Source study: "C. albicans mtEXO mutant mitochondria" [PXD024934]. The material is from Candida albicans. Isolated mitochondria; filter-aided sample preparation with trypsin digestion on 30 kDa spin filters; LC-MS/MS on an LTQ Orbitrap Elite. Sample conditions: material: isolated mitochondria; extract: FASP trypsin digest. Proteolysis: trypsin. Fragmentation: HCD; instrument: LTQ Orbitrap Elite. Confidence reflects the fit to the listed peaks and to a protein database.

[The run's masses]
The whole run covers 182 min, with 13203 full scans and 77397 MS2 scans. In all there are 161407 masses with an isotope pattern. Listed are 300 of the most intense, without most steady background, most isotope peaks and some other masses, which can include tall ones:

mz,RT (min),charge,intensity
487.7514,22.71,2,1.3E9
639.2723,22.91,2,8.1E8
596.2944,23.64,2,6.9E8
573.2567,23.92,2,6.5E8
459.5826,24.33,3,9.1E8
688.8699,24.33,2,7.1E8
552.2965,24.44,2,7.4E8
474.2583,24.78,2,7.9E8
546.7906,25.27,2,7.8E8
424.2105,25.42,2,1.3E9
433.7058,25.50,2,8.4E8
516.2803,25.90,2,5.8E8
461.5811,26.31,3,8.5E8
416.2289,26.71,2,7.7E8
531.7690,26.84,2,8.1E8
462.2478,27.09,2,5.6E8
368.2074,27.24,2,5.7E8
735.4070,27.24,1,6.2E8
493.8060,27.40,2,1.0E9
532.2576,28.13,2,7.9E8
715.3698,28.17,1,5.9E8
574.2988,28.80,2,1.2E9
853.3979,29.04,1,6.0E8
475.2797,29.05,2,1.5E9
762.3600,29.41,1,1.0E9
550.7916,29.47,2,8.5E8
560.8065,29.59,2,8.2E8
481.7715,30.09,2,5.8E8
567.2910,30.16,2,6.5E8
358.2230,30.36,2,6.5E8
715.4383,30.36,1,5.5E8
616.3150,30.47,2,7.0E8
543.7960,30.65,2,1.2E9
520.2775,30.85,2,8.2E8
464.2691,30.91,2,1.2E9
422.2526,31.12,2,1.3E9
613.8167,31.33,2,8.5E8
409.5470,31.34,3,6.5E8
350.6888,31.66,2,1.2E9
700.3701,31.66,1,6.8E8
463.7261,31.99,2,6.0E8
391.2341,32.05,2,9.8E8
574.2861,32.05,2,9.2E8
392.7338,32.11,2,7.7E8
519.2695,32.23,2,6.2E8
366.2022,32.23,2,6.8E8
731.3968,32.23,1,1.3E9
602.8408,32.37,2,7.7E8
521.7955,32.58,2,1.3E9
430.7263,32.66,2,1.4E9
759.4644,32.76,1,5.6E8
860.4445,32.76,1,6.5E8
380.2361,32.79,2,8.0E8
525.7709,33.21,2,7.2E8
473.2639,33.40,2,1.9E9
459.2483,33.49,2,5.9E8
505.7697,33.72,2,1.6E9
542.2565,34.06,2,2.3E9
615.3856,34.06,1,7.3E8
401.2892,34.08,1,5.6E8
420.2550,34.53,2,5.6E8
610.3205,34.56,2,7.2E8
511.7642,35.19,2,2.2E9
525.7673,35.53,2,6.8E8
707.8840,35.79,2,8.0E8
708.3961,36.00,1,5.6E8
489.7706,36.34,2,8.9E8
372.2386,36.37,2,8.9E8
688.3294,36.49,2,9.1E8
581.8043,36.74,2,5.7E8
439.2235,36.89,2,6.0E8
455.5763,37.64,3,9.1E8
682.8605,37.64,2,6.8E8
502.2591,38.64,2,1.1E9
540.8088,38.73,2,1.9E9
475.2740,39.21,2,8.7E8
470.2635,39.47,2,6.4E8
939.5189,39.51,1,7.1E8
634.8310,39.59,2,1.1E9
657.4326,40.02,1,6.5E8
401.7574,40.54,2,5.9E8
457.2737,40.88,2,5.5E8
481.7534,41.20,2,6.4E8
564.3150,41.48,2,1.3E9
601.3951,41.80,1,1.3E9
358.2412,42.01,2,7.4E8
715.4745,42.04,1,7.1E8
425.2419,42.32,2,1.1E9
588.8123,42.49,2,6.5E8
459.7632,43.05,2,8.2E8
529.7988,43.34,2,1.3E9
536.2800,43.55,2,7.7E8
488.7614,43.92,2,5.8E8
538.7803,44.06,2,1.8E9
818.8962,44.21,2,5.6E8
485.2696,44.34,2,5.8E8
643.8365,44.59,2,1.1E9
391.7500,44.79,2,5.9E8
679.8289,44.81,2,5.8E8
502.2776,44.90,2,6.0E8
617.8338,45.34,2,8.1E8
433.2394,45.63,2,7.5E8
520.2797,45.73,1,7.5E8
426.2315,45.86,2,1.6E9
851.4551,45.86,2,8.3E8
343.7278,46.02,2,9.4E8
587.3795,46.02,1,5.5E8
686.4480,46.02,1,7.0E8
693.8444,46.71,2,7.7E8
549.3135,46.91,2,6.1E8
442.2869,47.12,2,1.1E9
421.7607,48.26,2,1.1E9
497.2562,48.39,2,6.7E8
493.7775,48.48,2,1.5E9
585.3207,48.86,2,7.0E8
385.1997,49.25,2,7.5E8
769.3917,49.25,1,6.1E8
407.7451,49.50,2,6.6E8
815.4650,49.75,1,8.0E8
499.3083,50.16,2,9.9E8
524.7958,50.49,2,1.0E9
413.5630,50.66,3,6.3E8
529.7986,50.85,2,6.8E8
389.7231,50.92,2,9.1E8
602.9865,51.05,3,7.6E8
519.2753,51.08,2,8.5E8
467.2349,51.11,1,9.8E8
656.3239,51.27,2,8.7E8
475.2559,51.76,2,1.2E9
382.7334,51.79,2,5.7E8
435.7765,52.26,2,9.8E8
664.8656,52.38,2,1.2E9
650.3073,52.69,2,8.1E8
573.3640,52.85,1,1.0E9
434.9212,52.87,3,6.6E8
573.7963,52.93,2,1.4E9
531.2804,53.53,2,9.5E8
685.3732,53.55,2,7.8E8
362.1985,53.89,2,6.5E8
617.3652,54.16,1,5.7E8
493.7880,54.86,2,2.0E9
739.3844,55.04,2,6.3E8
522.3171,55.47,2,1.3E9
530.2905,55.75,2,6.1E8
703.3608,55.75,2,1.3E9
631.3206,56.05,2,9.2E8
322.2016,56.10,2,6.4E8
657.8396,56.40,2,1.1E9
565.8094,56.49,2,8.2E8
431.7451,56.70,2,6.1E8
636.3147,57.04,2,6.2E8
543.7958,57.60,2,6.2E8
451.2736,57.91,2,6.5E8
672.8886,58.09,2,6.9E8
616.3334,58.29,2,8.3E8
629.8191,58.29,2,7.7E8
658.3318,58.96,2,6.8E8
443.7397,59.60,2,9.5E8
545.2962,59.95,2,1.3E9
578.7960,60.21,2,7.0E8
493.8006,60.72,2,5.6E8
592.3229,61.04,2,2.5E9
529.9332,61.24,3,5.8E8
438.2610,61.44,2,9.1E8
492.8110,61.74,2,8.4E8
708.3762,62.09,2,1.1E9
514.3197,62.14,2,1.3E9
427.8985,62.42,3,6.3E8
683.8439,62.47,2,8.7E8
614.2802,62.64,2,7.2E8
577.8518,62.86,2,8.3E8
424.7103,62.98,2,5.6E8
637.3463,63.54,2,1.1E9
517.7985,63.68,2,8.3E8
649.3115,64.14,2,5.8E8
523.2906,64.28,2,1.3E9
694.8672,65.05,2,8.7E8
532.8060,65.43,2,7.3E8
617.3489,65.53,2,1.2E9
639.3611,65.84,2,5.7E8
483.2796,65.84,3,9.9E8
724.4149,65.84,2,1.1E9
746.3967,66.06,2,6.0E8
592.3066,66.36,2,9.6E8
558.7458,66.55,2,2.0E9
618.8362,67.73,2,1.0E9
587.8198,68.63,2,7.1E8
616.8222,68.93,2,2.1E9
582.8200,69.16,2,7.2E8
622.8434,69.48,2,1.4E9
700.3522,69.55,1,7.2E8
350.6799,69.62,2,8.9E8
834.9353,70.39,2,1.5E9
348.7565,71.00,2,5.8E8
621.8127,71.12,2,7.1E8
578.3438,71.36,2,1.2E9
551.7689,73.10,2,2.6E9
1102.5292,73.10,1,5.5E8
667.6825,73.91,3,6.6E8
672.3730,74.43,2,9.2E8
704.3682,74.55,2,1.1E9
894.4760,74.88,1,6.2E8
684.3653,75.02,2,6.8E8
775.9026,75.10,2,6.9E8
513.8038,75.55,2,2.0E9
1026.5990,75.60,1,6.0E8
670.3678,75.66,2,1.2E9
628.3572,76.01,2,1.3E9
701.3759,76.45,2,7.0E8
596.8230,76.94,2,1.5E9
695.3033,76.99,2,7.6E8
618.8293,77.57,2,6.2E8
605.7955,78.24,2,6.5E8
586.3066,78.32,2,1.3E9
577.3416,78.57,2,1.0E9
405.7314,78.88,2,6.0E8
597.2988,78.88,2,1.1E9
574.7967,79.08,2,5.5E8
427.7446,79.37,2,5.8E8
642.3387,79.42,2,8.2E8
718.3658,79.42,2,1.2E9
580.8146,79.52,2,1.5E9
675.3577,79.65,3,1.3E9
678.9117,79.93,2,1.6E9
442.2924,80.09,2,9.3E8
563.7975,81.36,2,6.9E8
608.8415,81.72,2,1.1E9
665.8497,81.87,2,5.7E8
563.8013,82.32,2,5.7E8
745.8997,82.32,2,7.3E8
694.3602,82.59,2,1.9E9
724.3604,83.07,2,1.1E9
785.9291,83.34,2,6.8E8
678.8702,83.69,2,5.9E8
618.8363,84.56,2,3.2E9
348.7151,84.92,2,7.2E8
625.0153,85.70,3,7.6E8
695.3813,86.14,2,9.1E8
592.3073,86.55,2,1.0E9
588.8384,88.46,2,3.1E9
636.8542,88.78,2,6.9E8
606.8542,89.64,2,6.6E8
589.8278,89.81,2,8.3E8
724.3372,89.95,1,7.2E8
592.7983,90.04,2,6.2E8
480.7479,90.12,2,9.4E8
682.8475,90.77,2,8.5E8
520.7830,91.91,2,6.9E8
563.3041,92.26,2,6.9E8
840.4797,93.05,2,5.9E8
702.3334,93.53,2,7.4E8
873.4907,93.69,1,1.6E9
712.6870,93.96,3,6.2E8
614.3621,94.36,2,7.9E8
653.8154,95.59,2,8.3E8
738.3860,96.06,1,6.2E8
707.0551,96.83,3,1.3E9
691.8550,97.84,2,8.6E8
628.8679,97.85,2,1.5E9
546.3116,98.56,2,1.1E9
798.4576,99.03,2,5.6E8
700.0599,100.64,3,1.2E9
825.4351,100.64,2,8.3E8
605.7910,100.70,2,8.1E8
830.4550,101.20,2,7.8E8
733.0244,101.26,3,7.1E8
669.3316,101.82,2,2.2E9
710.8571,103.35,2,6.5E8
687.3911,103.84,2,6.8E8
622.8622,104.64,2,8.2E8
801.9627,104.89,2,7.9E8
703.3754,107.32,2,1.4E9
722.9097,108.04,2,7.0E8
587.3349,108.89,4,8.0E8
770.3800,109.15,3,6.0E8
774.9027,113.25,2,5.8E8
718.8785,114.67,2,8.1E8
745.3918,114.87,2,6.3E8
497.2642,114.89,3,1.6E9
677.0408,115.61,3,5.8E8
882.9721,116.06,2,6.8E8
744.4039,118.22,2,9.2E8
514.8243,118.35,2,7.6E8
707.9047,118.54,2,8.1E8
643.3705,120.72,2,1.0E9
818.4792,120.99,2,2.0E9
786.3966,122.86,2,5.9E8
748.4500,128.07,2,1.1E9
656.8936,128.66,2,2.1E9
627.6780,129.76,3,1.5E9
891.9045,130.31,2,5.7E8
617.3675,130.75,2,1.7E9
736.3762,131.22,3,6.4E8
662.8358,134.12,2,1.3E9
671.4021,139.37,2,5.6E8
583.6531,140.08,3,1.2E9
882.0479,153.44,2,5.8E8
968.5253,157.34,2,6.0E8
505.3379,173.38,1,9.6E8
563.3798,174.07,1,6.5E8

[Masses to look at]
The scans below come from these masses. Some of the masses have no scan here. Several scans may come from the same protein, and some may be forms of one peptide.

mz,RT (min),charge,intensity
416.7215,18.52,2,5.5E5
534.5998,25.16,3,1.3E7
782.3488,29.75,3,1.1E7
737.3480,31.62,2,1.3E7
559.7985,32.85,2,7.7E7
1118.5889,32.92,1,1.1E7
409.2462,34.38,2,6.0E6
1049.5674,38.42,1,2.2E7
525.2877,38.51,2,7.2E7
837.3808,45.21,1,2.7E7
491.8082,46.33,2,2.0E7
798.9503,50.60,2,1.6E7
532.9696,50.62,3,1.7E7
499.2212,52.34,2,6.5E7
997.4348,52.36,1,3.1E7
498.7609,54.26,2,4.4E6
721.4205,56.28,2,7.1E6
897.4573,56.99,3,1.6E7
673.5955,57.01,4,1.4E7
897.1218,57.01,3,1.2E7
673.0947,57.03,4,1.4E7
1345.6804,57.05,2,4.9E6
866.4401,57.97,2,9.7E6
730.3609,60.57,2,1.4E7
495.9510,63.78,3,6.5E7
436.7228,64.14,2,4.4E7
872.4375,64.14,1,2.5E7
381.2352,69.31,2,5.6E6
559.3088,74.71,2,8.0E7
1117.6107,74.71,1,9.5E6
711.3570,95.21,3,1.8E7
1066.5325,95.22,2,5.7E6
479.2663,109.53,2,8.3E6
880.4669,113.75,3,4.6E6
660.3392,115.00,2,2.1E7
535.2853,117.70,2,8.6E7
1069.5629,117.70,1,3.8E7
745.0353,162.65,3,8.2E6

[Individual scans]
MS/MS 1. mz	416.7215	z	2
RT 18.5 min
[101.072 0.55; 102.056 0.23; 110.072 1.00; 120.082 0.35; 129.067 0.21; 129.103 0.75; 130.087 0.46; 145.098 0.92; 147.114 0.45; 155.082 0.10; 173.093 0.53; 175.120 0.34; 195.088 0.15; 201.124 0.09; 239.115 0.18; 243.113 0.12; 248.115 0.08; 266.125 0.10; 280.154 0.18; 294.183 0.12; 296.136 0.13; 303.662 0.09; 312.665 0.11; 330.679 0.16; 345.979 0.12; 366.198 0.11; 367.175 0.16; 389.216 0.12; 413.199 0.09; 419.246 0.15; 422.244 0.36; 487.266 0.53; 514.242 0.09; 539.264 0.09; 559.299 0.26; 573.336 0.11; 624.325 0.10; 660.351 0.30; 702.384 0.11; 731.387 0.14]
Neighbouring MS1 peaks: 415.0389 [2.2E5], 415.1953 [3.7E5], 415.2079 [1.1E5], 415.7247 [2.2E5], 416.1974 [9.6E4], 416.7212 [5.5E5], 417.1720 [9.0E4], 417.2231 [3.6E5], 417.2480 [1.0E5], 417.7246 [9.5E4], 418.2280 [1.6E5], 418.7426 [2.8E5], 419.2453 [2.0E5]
Shortlist:
* TATHGAFK - confident
Interpreted peaks: 101.072 -> internal GA-28 | 110.072 -> immonium H | 120.082 -> immonium F | 129.067 -> internal GA | 129.103 -> y1-18 | 130.087 -> y1-17 | 145.098 -> a2 | 147.114 -> y1 | 155.082 -> b2-18 | 173.093 -> b2 | 195.088 -> internal HG | 239.115 -> internal TH | 266.125 -> internal HGA | 280.154 -> y5^2+ | 294.183 -> y2 | 296.136 -> internal THG | 330.679 -> y6^2+ | 366.198 -> y7^2+ | 367.175 -> internal ATHG | 413.199 -> internal HGAF | 422.244 -> y4 | 539.264 -> b6 | 559.299 -> y5 | 660.351 -> y6 | 731.387 -> y7

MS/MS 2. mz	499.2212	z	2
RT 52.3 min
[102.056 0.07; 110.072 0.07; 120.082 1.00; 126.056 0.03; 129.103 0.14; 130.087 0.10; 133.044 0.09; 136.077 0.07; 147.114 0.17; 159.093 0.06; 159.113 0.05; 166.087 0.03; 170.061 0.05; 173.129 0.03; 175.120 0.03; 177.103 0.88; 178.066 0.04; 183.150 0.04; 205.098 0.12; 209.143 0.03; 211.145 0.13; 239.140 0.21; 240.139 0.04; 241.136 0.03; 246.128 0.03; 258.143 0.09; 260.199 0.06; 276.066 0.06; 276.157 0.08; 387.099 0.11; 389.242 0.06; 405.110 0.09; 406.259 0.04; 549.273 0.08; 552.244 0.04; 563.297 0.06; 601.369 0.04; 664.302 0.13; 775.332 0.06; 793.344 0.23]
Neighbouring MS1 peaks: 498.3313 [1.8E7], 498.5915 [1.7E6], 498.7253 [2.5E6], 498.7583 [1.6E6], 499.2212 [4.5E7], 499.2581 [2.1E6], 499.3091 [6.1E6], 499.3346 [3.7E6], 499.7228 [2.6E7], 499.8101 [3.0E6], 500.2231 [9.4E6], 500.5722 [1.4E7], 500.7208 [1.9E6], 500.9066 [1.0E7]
Shortlist:
* GFEDC[Carbamidomethyl]LEK - confident
Interpreted peaks: 102.056 -> immonium E | 120.082 -> immonium F | 129.103 -> y1-18 | 130.087 -> y1-17 | 133.044 -> immonium C(cam) | 147.114 -> y1 | 177.103 -> a2 | 205.098 -> b2 | 258.143 -> y2-18 | 276.066 -> internal DC[Carbamidomethyl] | 276.157 -> y2 | 387.099 -> internal EDC[Carbamidomethyl]-18 | 389.242 -> y3 | 405.110 -> internal EDC[Carbamidomethyl] | 549.273 -> y4 | 664.302 -> y5 | 775.332 -> y6-18 | 793.344 -> y6

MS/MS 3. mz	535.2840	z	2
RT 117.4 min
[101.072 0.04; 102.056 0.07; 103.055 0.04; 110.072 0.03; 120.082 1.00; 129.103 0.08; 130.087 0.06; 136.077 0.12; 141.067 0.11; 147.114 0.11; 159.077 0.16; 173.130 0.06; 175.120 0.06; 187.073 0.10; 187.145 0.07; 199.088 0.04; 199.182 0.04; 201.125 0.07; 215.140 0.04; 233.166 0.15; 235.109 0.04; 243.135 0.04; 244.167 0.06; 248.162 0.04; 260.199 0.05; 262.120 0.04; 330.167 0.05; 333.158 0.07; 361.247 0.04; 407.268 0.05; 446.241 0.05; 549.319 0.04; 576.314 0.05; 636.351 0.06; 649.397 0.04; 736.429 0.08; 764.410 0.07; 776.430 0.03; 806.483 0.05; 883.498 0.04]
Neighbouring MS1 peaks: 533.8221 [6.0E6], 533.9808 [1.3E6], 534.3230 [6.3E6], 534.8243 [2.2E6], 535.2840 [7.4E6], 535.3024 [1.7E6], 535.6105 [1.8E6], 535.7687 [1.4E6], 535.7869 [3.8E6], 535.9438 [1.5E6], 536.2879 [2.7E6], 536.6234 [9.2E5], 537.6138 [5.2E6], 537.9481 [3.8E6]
Shortlist:
* GEFSLEFLK - confident
Interpreted peaks: 102.056 -> immonium E | 120.082 -> immonium F | 129.103 -> y1-18 | 130.087 -> y1-17 | 147.114 -> y1 | 159.077 -> a2 | 173.130 -> internal SL-28 | 187.073 -> b2 | 201.125 -> internal SL | 215.140 -> internal LE-28 | 235.109 -> internal FS | 243.135 -> internal LE | 260.199 -> y2 | 330.167 -> internal SLE | 407.268 -> y3 | 649.397 -> y5 | 736.429 -> y6 | 883.498 -> y7

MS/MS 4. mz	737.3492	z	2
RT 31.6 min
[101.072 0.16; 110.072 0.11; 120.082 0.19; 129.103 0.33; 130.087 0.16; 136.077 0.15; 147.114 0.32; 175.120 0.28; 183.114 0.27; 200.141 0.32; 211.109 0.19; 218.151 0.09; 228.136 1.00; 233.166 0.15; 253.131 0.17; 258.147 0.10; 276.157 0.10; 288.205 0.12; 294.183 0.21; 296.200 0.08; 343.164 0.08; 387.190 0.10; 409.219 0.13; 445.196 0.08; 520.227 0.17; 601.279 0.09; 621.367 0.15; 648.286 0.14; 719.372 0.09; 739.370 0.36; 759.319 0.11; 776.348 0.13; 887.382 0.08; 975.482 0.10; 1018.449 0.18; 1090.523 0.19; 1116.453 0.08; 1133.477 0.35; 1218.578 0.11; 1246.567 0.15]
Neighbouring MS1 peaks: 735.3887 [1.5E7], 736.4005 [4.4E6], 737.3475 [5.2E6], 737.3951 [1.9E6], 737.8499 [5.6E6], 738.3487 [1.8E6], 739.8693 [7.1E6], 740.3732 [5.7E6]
Shortlist:
* LNIDNQQQDEEK - confident
Interpreted peaks: 101.072 -> immonium Q | 129.103 -> y1-18 | 130.087 -> y1-17 | 147.114 -> y1 | 200.141 -> a2 | 211.109 -> b2-17 | 228.136 -> b2 | 258.147 -> y2-18 | 276.157 -> y2 | 343.164 -> internal NID | 387.190 -> y3-18 | 520.227 -> y4 | 648.286 -> y5 | 759.319 -> y6-17 | 776.348 -> y6 | 887.382 -> y7-17 | 1018.449 -> y8 | 1116.453 -> y9-17 | 1133.477 -> y9 | 1246.567 -> y10

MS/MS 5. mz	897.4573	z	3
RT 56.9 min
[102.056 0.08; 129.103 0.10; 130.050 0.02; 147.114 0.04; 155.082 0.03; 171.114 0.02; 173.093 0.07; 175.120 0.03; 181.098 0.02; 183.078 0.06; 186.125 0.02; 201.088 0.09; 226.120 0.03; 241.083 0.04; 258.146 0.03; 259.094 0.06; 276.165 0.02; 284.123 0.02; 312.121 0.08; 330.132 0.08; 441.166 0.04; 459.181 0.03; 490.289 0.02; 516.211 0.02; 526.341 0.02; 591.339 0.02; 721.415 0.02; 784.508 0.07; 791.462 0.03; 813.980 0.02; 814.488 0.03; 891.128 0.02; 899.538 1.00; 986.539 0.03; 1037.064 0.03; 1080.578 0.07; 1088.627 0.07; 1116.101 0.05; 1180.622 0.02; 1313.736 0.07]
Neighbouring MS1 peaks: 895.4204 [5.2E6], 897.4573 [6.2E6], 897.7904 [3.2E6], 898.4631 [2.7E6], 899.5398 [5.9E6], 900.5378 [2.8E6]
Shortlist:
* EAEEASTTEDGKKPQPTVSLTTLEK isolated at M+1 - confident
Interpreted peaks: 102.056 -> a1 | 129.103 -> y1-18 | 147.114 -> y1 | 173.093 -> a2 | 183.078 -> b2-18 | 186.125 -> internal GK | 201.088 -> b2 | 226.120 -> internal PQ | 241.083 -> internal EE-18 | 258.146 -> y2-18 | 259.094 -> internal EE | 312.121 -> b3-18 | 330.132 -> b3 | 441.166 -> b4-18 | 490.289 -> y4 | 591.339 -> y5 | 721.415 -> y13^2+ | 791.462 -> y7 | 813.980 -> y15^2+ | 814.488 -> y15^2+ isotope | 891.128 -> precursor-18^3+ | 986.539 -> y18^2+ | 1037.064 -> y19^2+ | 1080.578 -> y20^2+ | 1088.627 -> y10 | 1116.101 -> y21^2+ | 1180.622 -> y22^2+ | 1313.736 -> y12

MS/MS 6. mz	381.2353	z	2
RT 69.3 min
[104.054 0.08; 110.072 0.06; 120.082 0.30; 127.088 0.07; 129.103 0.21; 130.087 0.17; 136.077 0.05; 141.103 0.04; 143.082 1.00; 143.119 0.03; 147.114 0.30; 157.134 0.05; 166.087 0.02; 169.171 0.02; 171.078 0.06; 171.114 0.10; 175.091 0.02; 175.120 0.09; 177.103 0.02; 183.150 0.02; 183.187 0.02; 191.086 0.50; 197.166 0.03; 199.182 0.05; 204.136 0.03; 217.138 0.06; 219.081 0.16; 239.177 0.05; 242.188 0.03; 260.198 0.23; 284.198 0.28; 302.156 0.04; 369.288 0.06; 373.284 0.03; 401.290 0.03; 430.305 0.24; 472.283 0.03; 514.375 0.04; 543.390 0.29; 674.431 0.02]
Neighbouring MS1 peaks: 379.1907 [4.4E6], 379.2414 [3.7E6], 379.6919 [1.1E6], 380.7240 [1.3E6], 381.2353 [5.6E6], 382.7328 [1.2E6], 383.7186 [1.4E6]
Shortlist:
* SMIGLIK - confident
Interpreted peaks: 104.054 -> immonium M | 129.103 -> y1-18 | 130.087 -> y1-17 | 143.119 -> internal IG-28 | 147.114 -> y1 | 171.114 -> internal IG | 191.086 -> a2 | 219.081 -> b2 | 242.188 -> y2-18 | 260.198 -> y2 | 284.198 -> internal IGL | 302.156 -> internal MIG | 373.284 -> y3 | 430.305 -> y4 | 543.390 -> y5 | 674.431 -> y6

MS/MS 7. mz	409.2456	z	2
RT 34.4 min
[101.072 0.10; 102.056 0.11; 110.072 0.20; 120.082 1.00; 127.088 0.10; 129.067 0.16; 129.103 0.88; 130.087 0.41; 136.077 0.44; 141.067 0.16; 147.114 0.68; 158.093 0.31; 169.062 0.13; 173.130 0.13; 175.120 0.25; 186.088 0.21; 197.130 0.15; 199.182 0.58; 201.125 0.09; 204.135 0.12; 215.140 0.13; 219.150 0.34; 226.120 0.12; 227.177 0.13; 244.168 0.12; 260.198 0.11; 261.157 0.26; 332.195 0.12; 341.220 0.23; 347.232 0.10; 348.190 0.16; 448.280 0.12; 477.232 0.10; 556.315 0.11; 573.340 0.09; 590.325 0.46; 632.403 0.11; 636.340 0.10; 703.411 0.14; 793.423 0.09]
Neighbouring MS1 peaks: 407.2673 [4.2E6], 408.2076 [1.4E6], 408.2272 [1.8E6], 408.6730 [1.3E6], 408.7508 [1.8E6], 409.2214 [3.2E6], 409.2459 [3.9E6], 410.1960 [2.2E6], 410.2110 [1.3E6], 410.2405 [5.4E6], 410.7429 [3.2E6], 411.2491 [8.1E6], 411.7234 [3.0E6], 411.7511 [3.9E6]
Shortlist:
* NAALTSLK - confident
Interpreted peaks: 129.103 -> y1-18 | 130.087 -> y1-17 | 147.114 -> y1 | 158.093 -> a2 | 169.062 -> b2-17 | 186.088 -> b2 | 260.198 -> y2 | 347.232 -> y3 | 448.280 -> y4 | 632.403 -> y6

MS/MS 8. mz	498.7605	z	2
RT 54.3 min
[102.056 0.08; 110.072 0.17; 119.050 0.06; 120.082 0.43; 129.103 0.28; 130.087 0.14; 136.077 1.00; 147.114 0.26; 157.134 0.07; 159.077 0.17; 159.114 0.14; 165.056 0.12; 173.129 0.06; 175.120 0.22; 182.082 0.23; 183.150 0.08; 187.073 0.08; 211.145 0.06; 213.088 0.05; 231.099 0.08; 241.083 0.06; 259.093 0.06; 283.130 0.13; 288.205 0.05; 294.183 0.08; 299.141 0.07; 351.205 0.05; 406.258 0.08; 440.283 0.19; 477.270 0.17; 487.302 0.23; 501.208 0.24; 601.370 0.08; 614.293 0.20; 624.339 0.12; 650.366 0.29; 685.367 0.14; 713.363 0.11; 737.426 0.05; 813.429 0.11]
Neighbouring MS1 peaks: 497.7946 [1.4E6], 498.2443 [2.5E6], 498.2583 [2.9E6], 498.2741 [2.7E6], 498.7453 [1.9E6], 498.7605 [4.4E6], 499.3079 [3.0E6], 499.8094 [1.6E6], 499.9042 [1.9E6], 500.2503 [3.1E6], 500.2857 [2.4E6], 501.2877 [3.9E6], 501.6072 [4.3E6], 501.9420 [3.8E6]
Shortlist:
* EELFSGSVK isolated at M+1 - confident
Interpreted peaks: 102.056 -> a1 | 120.082 -> immonium F | 129.103 -> y1-18 | 130.087 -> y1-17 | 147.114 -> y1 | 231.099 -> a2 | 241.083 -> b2-18 | 259.093 -> b2 | 477.270 -> y5 | 624.339 -> y6 | 737.426 -> y7

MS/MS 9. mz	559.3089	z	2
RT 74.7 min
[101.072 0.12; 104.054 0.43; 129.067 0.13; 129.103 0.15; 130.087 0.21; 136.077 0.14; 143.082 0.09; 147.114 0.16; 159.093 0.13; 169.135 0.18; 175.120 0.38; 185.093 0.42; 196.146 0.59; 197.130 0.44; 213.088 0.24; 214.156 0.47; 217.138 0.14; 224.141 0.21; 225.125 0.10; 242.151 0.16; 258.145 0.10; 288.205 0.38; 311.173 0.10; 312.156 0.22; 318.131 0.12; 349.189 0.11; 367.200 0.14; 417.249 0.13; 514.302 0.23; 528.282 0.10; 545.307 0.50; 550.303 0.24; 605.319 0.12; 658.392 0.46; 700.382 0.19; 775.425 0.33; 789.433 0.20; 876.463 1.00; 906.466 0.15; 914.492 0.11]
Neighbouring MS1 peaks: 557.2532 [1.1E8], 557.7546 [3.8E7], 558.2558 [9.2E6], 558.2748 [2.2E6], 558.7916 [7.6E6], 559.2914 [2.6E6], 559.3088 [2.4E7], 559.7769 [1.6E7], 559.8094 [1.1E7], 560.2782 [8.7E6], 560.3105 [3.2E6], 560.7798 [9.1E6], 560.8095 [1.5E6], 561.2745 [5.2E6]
Shortlist:
* QLSMIQEIR - confident
Interpreted peaks: 101.072 -> a1 | 104.054 -> immonium M | 175.120 -> y1 | 214.156 -> a2 | 224.141 -> b2-18 | 225.125 -> b2-17 | 242.151 -> b2 | 288.205 -> y2 | 311.173 -> b3-18 | 312.156 -> b3-17 | 417.249 -> y3 | 528.282 -> y4-17 | 545.307 -> y4 | 550.303 -> precursor-18^2+ | 658.392 -> y5 | 789.433 -> y6 | 876.463 -> y7

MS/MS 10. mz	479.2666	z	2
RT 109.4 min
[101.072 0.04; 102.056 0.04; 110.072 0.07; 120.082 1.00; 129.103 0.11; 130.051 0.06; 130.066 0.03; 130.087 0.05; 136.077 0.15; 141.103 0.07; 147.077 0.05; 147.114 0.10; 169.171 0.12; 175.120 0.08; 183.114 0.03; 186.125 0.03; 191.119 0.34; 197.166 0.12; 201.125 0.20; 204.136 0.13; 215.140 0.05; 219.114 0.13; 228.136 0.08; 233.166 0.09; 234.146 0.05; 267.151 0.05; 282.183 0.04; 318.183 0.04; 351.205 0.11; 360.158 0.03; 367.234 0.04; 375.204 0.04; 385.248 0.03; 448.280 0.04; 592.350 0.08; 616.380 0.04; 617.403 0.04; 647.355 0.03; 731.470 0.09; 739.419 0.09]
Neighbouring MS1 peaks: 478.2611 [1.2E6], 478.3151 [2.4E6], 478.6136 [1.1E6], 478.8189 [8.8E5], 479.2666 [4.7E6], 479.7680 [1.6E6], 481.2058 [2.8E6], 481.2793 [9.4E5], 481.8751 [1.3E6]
Shortlist:
* AFFIGAFGK - confident
Interpreted peaks: 120.082 -> immonium F | 129.103 -> y1-18 | 130.087 -> y1-17 | 147.114 -> y1 | 186.125 -> y2-18 | 191.119 -> a2 | 204.136 -> y2 | 219.114 -> b2 | 318.183 -> internal FIG | 351.205 -> y3 | 592.350 -> y6 | 739.419 -> y7

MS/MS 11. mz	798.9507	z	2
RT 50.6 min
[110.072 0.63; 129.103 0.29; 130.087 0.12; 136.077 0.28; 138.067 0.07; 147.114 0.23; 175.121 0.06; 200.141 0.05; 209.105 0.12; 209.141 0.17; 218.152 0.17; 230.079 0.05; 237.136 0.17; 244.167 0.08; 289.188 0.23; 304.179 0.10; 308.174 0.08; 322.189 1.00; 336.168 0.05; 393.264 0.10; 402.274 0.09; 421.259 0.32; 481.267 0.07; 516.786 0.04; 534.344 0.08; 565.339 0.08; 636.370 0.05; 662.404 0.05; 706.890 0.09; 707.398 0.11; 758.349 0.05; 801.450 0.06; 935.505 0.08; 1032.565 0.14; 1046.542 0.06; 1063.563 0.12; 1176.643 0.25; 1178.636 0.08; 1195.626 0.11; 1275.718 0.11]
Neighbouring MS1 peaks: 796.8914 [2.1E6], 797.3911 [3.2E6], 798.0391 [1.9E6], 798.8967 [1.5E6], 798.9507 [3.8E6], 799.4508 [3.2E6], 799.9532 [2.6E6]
Shortlist:
* IAHVIQNNAAYIAAK - confident
Interpreted peaks: 110.072 -> immonium H | 129.103 -> y1-18 | 130.087 -> y1-17 | 136.077 -> immonium Y | 147.114 -> y1 | 200.141 -> y2-18 | 209.105 -> internal AH | 209.141 -> internal HV-28 | 218.152 -> y2 | 237.136 -> internal HV | 289.188 -> y3 | 304.179 -> b3-18 | 308.174 -> internal AHV | 322.189 -> b3 | 393.264 -> a4 | 402.274 -> y4 | 421.259 -> b4 | 481.267 -> b9^2+ | 516.786 -> b10^2+ | 534.344 -> b5 | 565.339 -> y5 | 636.370 -> y6 | 662.404 -> b6 | 706.890 -> y13^2+ | 935.505 -> y9 | 1032.565 -> b10 | 1046.542 -> y10-17 | 1063.563 -> y10 | 1176.643 -> y11 | 1195.626 -> b11 | 1275.718 -> y12

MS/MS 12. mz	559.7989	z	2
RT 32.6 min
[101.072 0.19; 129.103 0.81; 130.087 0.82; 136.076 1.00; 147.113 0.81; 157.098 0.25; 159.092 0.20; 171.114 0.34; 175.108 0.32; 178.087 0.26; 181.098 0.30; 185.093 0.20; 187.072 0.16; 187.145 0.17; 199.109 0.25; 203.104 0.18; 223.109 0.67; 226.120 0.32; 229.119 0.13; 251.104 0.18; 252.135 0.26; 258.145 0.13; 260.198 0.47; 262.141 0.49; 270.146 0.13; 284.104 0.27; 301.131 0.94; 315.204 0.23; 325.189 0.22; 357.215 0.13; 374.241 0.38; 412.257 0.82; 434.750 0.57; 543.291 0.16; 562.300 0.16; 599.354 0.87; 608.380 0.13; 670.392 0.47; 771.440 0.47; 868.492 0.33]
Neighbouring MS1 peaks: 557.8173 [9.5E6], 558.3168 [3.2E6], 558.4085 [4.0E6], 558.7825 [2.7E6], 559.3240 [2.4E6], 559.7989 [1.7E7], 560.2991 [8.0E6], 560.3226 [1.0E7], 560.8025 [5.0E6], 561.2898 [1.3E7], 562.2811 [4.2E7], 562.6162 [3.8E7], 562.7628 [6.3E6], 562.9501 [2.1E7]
Shortlist:
* YSPTAPQVQK - confident
Interpreted peaks: 101.072 -> immonium Q | 129.103 -> y1-18 | 130.087 -> y1-17 | 136.076 -> immonium Y | 147.113 -> y1 | 157.098 -> internal SP-28 | 171.114 -> internal PT-28 | 181.098 -> internal PT-18 | 185.093 -> internal SP | 199.109 -> internal PT | 223.109 -> a2 | 226.120 -> internal PQ | 251.104 -> b2 | 252.135 -> internal PTA-18 | 258.145 -> y2-17 | 270.146 -> internal PTA | 325.189 -> internal PQV | 357.215 -> y3-17 | 374.241 -> y3 | 434.750 -> y8^2+ | 599.354 -> y5 | 670.392 -> y6 | 771.440 -> y7 | 868.492 -> y8

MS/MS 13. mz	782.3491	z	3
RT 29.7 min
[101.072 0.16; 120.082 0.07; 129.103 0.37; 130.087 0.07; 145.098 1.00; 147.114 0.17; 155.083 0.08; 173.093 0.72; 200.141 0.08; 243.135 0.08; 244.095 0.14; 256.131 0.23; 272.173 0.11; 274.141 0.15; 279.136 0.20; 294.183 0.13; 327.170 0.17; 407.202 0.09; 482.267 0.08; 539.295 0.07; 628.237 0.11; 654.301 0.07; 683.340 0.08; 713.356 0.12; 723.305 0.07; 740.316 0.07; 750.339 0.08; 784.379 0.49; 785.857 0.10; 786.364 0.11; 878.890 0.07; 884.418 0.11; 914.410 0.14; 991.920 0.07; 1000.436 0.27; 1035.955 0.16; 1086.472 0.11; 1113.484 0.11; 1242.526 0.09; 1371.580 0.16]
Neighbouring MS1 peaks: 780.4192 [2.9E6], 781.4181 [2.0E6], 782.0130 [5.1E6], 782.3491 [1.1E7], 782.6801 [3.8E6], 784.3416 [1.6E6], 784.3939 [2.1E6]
Shortlist:
* TATAGDAADAKEENDNSSNSTFK isolated at M+1 - confident
Interpreted peaks: 120.082 -> immonium F | 129.103 -> y1-18 | 130.087 -> y1-17 | 145.098 -> a2 | 147.114 -> y1 | 155.083 -> b2-18 | 173.093 -> b2 | 200.141 -> internal AK | 244.095 -> internal EN | 256.131 -> b3-18 | 274.141 -> b3 | 294.183 -> y2 | 327.170 -> b4-18 | 482.267 -> y4 | 683.340 -> y6 | 750.339 -> y13^2+ | 785.857 -> y14^2+ | 786.364 -> y14^2+ isotope | 878.890 -> y16^2+ | 884.418 -> y8 | 914.410 -> y17^2+ | 991.920 -> y19-17^2+ | 1000.436 -> y19^2+ | 1035.955 -> y20^2+ | 1086.472 -> y21^2+ | 1113.484 -> y10 | 1242.526 -> y11 | 1371.580 -> y12

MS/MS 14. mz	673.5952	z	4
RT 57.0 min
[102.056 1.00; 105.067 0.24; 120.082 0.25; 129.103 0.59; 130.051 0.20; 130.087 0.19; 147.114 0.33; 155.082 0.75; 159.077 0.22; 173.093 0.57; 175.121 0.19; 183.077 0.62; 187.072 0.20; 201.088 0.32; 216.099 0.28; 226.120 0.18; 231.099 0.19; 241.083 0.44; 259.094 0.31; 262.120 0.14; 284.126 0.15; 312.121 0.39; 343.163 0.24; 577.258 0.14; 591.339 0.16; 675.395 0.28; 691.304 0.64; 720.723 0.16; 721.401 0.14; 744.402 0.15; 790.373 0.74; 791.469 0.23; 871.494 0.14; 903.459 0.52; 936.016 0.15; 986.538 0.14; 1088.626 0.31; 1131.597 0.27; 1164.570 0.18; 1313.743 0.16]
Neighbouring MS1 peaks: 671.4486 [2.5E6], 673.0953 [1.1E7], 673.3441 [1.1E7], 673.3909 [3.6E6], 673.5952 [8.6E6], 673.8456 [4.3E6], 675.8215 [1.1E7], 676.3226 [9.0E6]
Shortlist:
* EAEEASTTEDGKKPQPTVSLTTLEK isolated at M+2 - fairly confident
Interpreted peaks: 102.056 -> a1 | 129.103 -> y1-18 | 130.087 -> y1-17 | 147.114 -> y1 | 173.093 -> a2 | 183.077 -> b2-18 | 201.088 -> b2 | 312.121 -> b3-18 | 591.339 -> y5 | 720.723 -> y20^3+ | 744.402 -> y21^3+ | 871.494 -> y16^2+ | 936.016 -> y17^2+ | 986.538 -> y18^2+ | 1088.626 -> y10 | 1313.743 -> y12

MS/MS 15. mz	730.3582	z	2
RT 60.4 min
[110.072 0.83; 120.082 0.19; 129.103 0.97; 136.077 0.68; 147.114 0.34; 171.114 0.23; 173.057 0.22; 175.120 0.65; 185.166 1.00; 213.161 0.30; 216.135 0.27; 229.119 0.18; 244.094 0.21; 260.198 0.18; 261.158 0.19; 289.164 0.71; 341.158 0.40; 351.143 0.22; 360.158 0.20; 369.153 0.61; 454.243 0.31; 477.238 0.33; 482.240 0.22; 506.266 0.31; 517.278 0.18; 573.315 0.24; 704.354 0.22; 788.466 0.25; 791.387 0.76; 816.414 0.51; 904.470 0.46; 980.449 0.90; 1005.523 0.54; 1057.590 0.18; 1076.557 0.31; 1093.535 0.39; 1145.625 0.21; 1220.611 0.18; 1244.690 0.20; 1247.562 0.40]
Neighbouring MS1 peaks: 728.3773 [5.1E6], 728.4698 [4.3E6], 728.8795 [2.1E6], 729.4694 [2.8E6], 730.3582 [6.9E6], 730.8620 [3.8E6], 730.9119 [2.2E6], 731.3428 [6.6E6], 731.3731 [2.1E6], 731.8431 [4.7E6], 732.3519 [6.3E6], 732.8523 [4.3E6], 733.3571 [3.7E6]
Shortlist:
* VIGEMNPIESENK - fairly confident
Interpreted peaks: 129.103 -> y1-18 | 147.114 -> y1 | 185.166 -> a2 | 213.161 -> b2 | 261.158 -> y2 | 477.238 -> y4 | 816.414 -> y7 | 1247.562 -> y11

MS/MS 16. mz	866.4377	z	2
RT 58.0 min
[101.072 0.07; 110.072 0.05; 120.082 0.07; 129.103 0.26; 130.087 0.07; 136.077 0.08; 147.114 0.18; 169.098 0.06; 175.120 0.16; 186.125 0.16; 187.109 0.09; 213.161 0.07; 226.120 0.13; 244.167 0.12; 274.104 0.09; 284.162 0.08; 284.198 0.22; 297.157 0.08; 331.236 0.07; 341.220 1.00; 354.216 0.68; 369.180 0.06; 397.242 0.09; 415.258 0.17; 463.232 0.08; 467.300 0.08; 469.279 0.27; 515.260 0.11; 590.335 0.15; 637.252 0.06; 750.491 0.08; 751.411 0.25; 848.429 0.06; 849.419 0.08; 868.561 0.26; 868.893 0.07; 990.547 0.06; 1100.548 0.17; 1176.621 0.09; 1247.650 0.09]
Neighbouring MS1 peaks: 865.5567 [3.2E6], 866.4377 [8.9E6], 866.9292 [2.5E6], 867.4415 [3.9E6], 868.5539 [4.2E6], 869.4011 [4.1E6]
Shortlist:
* LTQENKEEWQDALK - tentative
* LTSPDLEDNNYKPPK isolated at M+1 - doubtful
The evidence is split between these peptides.
Interpreted peaks (top candidate): 101.072 -> immonium Q | 129.103 -> y1-18 | 130.087 -> y1-17 | 147.114 -> y1 | 331.236 -> y3

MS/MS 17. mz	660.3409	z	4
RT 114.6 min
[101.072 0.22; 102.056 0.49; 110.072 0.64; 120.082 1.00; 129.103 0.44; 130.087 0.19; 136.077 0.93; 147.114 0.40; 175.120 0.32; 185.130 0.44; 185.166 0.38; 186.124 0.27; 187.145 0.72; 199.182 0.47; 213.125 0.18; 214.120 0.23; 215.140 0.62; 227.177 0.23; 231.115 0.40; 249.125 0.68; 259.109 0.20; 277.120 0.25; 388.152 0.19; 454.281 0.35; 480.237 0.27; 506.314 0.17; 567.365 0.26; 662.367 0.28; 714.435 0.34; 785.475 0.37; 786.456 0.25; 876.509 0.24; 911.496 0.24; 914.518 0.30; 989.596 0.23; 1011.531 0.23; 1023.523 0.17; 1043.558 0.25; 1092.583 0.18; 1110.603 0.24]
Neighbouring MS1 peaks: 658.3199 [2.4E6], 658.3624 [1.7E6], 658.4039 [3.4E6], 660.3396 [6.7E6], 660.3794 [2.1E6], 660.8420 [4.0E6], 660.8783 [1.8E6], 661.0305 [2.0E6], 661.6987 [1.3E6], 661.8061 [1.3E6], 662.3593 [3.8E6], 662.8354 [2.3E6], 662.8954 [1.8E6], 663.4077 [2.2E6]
Shortlist: none found

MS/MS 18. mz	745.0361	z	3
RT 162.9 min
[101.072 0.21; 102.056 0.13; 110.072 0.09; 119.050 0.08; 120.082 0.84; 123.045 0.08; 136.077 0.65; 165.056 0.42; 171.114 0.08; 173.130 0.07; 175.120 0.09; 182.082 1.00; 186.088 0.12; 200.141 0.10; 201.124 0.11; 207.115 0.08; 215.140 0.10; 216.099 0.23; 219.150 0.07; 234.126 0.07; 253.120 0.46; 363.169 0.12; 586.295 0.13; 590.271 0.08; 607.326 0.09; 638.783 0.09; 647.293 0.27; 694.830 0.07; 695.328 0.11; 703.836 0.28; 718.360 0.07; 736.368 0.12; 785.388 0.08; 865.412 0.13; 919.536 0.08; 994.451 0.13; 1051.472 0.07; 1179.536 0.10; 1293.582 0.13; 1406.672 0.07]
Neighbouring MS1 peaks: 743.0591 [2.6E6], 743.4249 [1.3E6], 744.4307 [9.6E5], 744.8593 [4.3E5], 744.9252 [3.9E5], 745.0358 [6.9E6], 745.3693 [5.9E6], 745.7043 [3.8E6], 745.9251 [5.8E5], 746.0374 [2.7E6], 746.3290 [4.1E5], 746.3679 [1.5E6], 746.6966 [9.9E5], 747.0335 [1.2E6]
Shortlist: not identified

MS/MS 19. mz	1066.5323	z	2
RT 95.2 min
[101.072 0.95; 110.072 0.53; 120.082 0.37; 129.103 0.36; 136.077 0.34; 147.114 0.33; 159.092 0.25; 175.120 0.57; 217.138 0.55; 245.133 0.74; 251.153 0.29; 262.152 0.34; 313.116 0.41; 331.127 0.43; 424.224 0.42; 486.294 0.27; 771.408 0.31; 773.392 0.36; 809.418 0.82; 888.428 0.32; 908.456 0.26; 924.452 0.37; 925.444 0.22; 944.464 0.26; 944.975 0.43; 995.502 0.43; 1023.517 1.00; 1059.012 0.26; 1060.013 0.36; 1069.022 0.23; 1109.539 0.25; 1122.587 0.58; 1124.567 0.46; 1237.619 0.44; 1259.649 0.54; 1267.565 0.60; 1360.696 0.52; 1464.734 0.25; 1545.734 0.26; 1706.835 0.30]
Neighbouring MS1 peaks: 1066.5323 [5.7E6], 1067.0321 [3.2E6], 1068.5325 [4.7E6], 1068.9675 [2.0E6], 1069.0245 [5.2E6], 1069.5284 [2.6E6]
Shortlist:
* MLINDGQTHVVDSSELAFR - confident
Interpreted peaks: 101.072 -> immonium Q | 110.072 -> immonium H | 120.082 -> immonium F | 175.120 -> y1 | 217.138 -> a2 | 245.133 -> b2 | 773.392 -> y14^2+ | 809.418 -> y7 | 924.452 -> y8 | 944.464 -> y17^2+ | 1023.517 -> y9 | 1109.539 -> b10 | 1122.587 -> y10 | 1259.649 -> y11 | 1360.696 -> y12

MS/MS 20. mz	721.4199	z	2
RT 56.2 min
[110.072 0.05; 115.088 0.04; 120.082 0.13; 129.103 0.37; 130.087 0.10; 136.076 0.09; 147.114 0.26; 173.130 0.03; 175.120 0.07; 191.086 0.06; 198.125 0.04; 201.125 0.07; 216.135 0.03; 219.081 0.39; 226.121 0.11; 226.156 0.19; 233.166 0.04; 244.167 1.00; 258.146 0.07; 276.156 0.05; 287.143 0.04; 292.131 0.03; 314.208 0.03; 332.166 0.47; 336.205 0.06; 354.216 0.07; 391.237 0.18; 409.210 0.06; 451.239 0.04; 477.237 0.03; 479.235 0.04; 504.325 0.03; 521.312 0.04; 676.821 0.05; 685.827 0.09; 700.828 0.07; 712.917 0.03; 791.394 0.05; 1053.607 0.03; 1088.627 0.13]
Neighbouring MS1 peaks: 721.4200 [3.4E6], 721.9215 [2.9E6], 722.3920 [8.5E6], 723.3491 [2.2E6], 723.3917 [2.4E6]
Shortlist:
* KPQPTVSLTTLEK - fairly confident
Interpreted peaks: 129.103 -> y1-18 | 130.087 -> y1-17 | 147.114 -> y1 | 226.156 -> b2 | 258.146 -> y2-18 | 276.156 -> y2 | 336.205 -> b3-18 | 354.216 -> b3 | 1053.607 -> b10 | 1088.627 -> y10

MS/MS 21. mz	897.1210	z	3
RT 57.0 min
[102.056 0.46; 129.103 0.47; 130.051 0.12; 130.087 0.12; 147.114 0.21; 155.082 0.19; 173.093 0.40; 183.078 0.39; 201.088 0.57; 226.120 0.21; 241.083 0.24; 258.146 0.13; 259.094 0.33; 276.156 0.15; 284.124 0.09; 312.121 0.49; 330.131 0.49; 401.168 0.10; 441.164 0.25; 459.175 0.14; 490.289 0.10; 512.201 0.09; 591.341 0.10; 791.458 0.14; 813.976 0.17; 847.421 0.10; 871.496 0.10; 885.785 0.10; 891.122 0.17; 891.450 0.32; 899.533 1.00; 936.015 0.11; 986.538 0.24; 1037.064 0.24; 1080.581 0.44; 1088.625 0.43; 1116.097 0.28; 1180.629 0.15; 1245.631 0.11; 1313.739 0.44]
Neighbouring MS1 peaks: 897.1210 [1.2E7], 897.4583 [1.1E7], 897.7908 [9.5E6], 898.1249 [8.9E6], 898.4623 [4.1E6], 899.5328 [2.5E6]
Compared with scan 20, this peptide measures about 1247.52 Da heavier. Shared peaks include scan 20's y1, y2 and y10.
Shortlist:
* EAEEASTTEDGKKPQPTVSLTTLEK - confident
Interpreted peaks: 102.056 -> a1 | 129.103 -> y1-18 | 130.087 -> y1-17 | 147.114 -> y1 | 173.093 -> a2 | 183.078 -> b2-18 | 201.088 -> b2 | 226.120 -> internal PQ | 241.083 -> internal EE-18 | 258.146 -> y2-18 | 259.094 -> internal EE | 276.156 -> y2 | 312.121 -> b3-18 | 330.131 -> b3 | 401.168 -> internal AEEA | 441.164 -> b4-18 | 459.175 -> b4 | 490.289 -> y4 | 512.201 -> b5-18 | 591.341 -> y5 | 791.458 -> y7 | 813.976 -> y15^2+ | 871.496 -> y16^2+ | 891.122 -> precursor-18^3+ | 891.450 -> precursor-17^3+ | 936.015 -> y17^2+ | 986.538 -> y18^2+ | 1037.064 -> y19^2+ | 1080.581 -> y20^2+ | 1088.625 -> y10 | 1116.097 -> y21^2+ | 1180.629 -> y22^2+ | 1313.739 -> y12

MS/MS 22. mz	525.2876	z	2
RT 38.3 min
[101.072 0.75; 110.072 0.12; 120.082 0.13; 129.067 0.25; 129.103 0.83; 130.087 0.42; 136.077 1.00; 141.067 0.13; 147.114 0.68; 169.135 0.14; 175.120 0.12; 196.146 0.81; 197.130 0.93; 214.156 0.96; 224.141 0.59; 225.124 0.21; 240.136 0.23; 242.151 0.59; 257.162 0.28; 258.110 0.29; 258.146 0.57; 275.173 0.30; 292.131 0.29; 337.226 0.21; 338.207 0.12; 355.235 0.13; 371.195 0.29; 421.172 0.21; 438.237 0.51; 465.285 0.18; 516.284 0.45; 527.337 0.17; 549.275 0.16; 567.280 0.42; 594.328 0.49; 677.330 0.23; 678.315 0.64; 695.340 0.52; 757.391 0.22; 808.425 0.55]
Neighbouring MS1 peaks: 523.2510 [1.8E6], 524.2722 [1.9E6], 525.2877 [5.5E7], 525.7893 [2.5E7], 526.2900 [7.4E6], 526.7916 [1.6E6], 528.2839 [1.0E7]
Shortlist:
* QLIQEYQK - confident
Interpreted peaks: 101.072 -> a1 | 129.103 -> y1-18 | 130.087 -> y1-17 | 136.077 -> immonium Y | 147.114 -> y1 | 214.156 -> a2 | 224.141 -> b2-18 | 225.124 -> b2-17 | 242.151 -> b2 | 257.162 -> y2-18 | 258.110 -> internal QE | 258.146 -> y2-17 | 275.173 -> y2 | 292.131 -> internal YQ | 337.226 -> b3-18 | 338.207 -> b3-17 | 355.235 -> b3 | 371.195 -> internal IQE | 421.172 -> internal QEY | 438.237 -> y3 | 465.285 -> b4-18 | 516.284 -> precursor-18^2+ | 549.275 -> y4-18 | 567.280 -> y4 | 594.328 -> b5-18 | 677.330 -> y5-18 | 678.315 -> y5-17 | 695.340 -> y5 | 757.391 -> b6-18 | 808.425 -> y6

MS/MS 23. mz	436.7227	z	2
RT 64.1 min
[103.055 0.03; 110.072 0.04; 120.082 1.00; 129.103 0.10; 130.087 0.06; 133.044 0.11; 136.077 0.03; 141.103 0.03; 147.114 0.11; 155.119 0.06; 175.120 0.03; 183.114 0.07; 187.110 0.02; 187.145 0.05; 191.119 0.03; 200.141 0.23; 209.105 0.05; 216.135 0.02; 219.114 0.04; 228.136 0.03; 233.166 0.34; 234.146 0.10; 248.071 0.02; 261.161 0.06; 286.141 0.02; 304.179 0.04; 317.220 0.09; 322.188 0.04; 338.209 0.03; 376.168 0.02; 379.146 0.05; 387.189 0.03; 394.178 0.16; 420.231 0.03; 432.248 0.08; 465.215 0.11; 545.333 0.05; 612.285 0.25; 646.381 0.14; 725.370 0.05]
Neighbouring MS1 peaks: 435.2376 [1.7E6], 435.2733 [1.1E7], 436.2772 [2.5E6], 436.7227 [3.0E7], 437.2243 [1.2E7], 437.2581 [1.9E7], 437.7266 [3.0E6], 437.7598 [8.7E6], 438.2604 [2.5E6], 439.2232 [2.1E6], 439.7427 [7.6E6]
Shortlist:
* FLFAC[Carbamidomethyl]SK - confident
Interpreted peaks: 120.082 -> immonium F | 129.103 -> y1-18 | 130.087 -> y1-17 | 133.044 -> immonium C(cam) | 147.114 -> y1 | 191.119 -> internal FA-28 | 216.135 -> y2-18 | 219.114 -> internal FA | 233.166 -> a2 | 234.146 -> y2 | 248.071 -> internal C[Carbamidomethyl]S | 261.161 -> b2 | 376.168 -> y3-18 | 379.146 -> internal FAC[Carbamidomethyl] | 394.178 -> y3 | 465.215 -> y4 | 612.285 -> y5 | 725.370 -> y6

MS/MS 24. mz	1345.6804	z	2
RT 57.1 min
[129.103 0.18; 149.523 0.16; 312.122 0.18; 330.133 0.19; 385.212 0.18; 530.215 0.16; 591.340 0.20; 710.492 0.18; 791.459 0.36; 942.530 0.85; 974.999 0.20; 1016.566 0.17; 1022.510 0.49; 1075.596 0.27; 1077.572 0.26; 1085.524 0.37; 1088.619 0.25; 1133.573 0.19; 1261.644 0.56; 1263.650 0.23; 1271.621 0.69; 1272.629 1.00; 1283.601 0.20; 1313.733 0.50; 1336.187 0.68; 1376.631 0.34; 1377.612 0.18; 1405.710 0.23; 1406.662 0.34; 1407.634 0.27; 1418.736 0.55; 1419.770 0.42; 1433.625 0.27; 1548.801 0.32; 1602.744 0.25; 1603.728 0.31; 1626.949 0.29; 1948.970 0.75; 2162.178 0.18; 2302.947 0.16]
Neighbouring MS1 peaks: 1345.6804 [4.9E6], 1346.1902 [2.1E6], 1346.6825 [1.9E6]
Shortlist:
* EAEEASTTEDGKKPQPTVSLTTLEK isolated at M+1 - fairly confident
Interpreted peaks: 129.103 -> y1-18 | 312.122 -> b3-18 | 330.133 -> b3 | 385.212 -> internal PTVS | 530.215 -> b5 | 591.340 -> y5 | 791.459 -> y7 | 1313.733 -> y12 | 1336.187 -> precursor-18^2+ | 1376.631 -> b13 | 1626.949 -> y15

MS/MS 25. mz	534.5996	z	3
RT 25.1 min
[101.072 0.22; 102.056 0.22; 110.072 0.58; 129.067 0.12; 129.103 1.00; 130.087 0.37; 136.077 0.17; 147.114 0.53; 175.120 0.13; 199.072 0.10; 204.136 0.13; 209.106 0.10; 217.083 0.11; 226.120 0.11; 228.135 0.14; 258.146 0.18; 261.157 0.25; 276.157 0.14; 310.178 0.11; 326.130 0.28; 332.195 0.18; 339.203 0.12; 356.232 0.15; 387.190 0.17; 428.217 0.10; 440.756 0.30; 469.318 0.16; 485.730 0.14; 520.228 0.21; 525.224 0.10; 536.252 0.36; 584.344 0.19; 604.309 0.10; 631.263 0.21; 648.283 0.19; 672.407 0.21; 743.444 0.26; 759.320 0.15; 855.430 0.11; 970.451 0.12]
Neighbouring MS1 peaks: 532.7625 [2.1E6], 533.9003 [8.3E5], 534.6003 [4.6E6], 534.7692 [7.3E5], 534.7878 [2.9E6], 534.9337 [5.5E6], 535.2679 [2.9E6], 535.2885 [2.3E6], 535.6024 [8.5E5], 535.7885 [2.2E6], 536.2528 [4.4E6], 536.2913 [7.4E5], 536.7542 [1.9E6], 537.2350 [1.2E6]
Against scan 4, this peptide measures about 128.09 Da heavier. Recurring here: scan 4's y1, y2, y4 and y5. Shifted by that mass: scan 4's b2 to 356.232 (b3 here).
Shortlist:
* KLNIDNQQQDEEK - confident
Interpreted peaks: 101.072 -> immonium Q | 102.056 -> immonium E | 129.103 -> y1-18 | 130.087 -> y1-17 | 147.114 -> y1 | 258.146 -> y2-18 | 276.157 -> y2 | 339.203 -> b3-17 | 356.232 -> b3 | 387.190 -> y3-18 | 469.318 -> b4 | 520.228 -> y4 | 584.344 -> b5 | 631.263 -> y5-17 | 648.283 -> y5 | 759.320 -> y6-17

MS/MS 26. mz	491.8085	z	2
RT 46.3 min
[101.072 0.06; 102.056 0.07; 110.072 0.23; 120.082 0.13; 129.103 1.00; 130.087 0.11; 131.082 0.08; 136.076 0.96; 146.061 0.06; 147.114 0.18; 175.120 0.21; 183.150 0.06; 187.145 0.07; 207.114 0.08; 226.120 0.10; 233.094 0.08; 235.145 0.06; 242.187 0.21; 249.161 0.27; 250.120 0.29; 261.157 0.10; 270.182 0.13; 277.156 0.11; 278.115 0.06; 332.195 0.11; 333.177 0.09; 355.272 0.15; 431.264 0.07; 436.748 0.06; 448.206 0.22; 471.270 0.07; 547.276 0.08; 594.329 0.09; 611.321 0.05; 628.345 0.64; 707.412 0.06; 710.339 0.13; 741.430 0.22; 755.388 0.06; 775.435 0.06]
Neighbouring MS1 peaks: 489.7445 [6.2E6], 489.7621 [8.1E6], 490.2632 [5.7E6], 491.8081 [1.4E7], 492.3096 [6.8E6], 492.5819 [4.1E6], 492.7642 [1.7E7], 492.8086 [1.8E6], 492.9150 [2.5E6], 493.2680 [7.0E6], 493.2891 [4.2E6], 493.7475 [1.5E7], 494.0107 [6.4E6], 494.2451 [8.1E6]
Shortlist: none found

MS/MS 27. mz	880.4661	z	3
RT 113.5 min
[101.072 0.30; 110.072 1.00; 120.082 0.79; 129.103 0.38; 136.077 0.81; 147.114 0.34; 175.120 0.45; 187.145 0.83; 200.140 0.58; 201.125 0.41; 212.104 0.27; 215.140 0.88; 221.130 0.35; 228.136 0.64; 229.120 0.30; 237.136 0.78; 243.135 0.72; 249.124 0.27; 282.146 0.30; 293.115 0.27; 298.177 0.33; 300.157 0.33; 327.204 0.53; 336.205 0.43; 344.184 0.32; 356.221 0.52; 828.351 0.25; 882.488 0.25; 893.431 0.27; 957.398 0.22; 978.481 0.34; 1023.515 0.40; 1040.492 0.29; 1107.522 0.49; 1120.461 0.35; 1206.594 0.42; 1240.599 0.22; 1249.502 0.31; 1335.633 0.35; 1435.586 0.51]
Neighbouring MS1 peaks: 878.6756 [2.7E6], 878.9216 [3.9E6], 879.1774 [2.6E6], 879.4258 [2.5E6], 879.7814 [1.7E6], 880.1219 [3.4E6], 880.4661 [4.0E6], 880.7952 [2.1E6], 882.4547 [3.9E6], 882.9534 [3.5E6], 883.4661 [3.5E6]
Shortlist:
* VLGVHMLINDGQTHVVDSSELAFR isolated at M+2 - tentative
Interpreted peaks: 101.072 -> immonium Q | 110.072 -> immonium H | 120.082 -> immonium F | 175.120 -> y1 | 1023.515 -> y9

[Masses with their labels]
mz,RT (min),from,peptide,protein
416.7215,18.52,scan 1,TATHGAFK,MEF1
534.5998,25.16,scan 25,KLNIDNQQQDEEK,Mitochondrial thiamine pyrophosphate carrier 1 (Q5ANI2)
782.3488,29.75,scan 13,TATAGDAADAKEENDNSSNSTFK isolated at M+1,Mitochondrial thiamine pyrophosphate carrier 1 (Q5ANI2)
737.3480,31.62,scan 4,LNIDNQQQDEEK,Mitochondrial thiamine pyrophosphate carrier 1 (Q5ANI2)
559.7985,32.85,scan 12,YSPTAPQVQK,MEF1
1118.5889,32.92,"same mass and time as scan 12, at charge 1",YSPTAPQVQK,MEF1
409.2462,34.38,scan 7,NAALTSLK,TAF60
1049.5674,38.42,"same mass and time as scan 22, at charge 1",QLIQEYQK,MEF1
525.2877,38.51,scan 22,QLIQEYQK,MEF1
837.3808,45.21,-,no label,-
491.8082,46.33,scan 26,no label,-
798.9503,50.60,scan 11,IAHVIQNNAAYIAAK,Mitochondrial thiamine pyrophosphate carrier 1 (Q5ANI2)
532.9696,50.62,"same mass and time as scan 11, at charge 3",IAHVIQNNAAYIAAK,Mitochondrial thiamine pyrophosphate carrier 1 (Q5ANI2)
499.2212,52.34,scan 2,GFEDC[Carbamidomethyl]LEK,MEF1
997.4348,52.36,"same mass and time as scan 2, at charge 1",GFEDC[Carbamidomethyl]LEK,MEF1
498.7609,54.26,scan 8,EELFSGSVK isolated at M+1,Mitochondrial thiamine pyrophosphate carrier 1 (Q5ANI2)
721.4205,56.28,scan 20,KPQPTVSLTTLEK,Mitochondrial thiamine pyrophosphate carrier 1 (Q5ANI2)
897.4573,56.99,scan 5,EAEEASTTEDGKKPQPTVSLTTLEK isolated at M+1,Mitochondrial thiamine pyrophosphate carrier 1 (Q5ANI2)
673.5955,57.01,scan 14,EAEEASTTEDGKKPQPTVSLTTLEK isolated at M+2,Mitochondrial thiamine pyrophosphate carrier 1 (Q5ANI2)
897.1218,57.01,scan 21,EAEEASTTEDGKKPQPTVSLTTLEK,Mitochondrial thiamine pyrophosphate carrier 1 (Q5ANI2)
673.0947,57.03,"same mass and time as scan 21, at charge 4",EAEEASTTEDGKKPQPTVSLTTLEK,Mitochondrial thiamine pyrophosphate carrier 1 (Q5ANI2)
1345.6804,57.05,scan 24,EAEEASTTEDGKKPQPTVSLTTLEK isolated at M+1,Mitochondrial thiamine pyrophosphate carrier 1 (Q5ANI2)
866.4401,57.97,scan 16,LTQENKEEWQDALK (uncertain),"TAF60, if the peptide is right"
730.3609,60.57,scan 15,VIGEMNPIESENK,MEF1
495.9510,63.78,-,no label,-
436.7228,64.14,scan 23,FLFAC[Carbamidomethyl]SK,MEF1
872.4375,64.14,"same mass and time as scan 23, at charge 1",FLFAC[Carbamidomethyl]SK,MEF1
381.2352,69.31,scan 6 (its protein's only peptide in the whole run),SMIGLIK,ZMS1 (rests on one peptide)
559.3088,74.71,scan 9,QLSMIQEIR,Mitochondrial thiamine pyrophosphate carrier 1 (Q5ANI2)
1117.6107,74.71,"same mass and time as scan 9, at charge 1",QLSMIQEIR,Mitochondrial thiamine pyrophosphate carrier 1 (Q5ANI2)
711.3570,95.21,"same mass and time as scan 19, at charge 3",MLINDGQTHVVDSSELAFR,MEF1
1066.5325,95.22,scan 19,MLINDGQTHVVDSSELAFR,MEF1
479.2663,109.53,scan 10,AFFIGAFGK,Mitochondrial thiamine pyrophosphate carrier 1 (Q5ANI2)
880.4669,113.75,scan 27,VLGVHMLINDGQTHVVDSSELAFR isolated at M+2 (only a guess),"MEF1, if the peptide is right"
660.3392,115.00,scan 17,no label,-
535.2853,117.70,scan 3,GEFSLEFLK,MEF1
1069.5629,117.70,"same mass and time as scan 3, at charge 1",GEFSLEFLK,MEF1
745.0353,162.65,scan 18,no label,-

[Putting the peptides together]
- Scans 1, 2, 3, 12, 15, 19, 22 and 23: 8 peptides of Elongation factor G, mitochondrial (MEF1, Q5AL45). These scans cover residues 574-586, 600-614, 627-653 and 729-755 of its 761 residues. Scan 27 may belong here too.
- Scans 4, 5, 8, 9, 10, 11, 13, 14, 20, 21, 24 and 25: 9 peptides of Mitochondrial thiamine pyrophosphate carrier 1 (CAALFM_C304630WA, Q5ANI2). These scans cover residues 41-80, 170-192, 248-256, 279-300 and 334-342 of its 363 residues.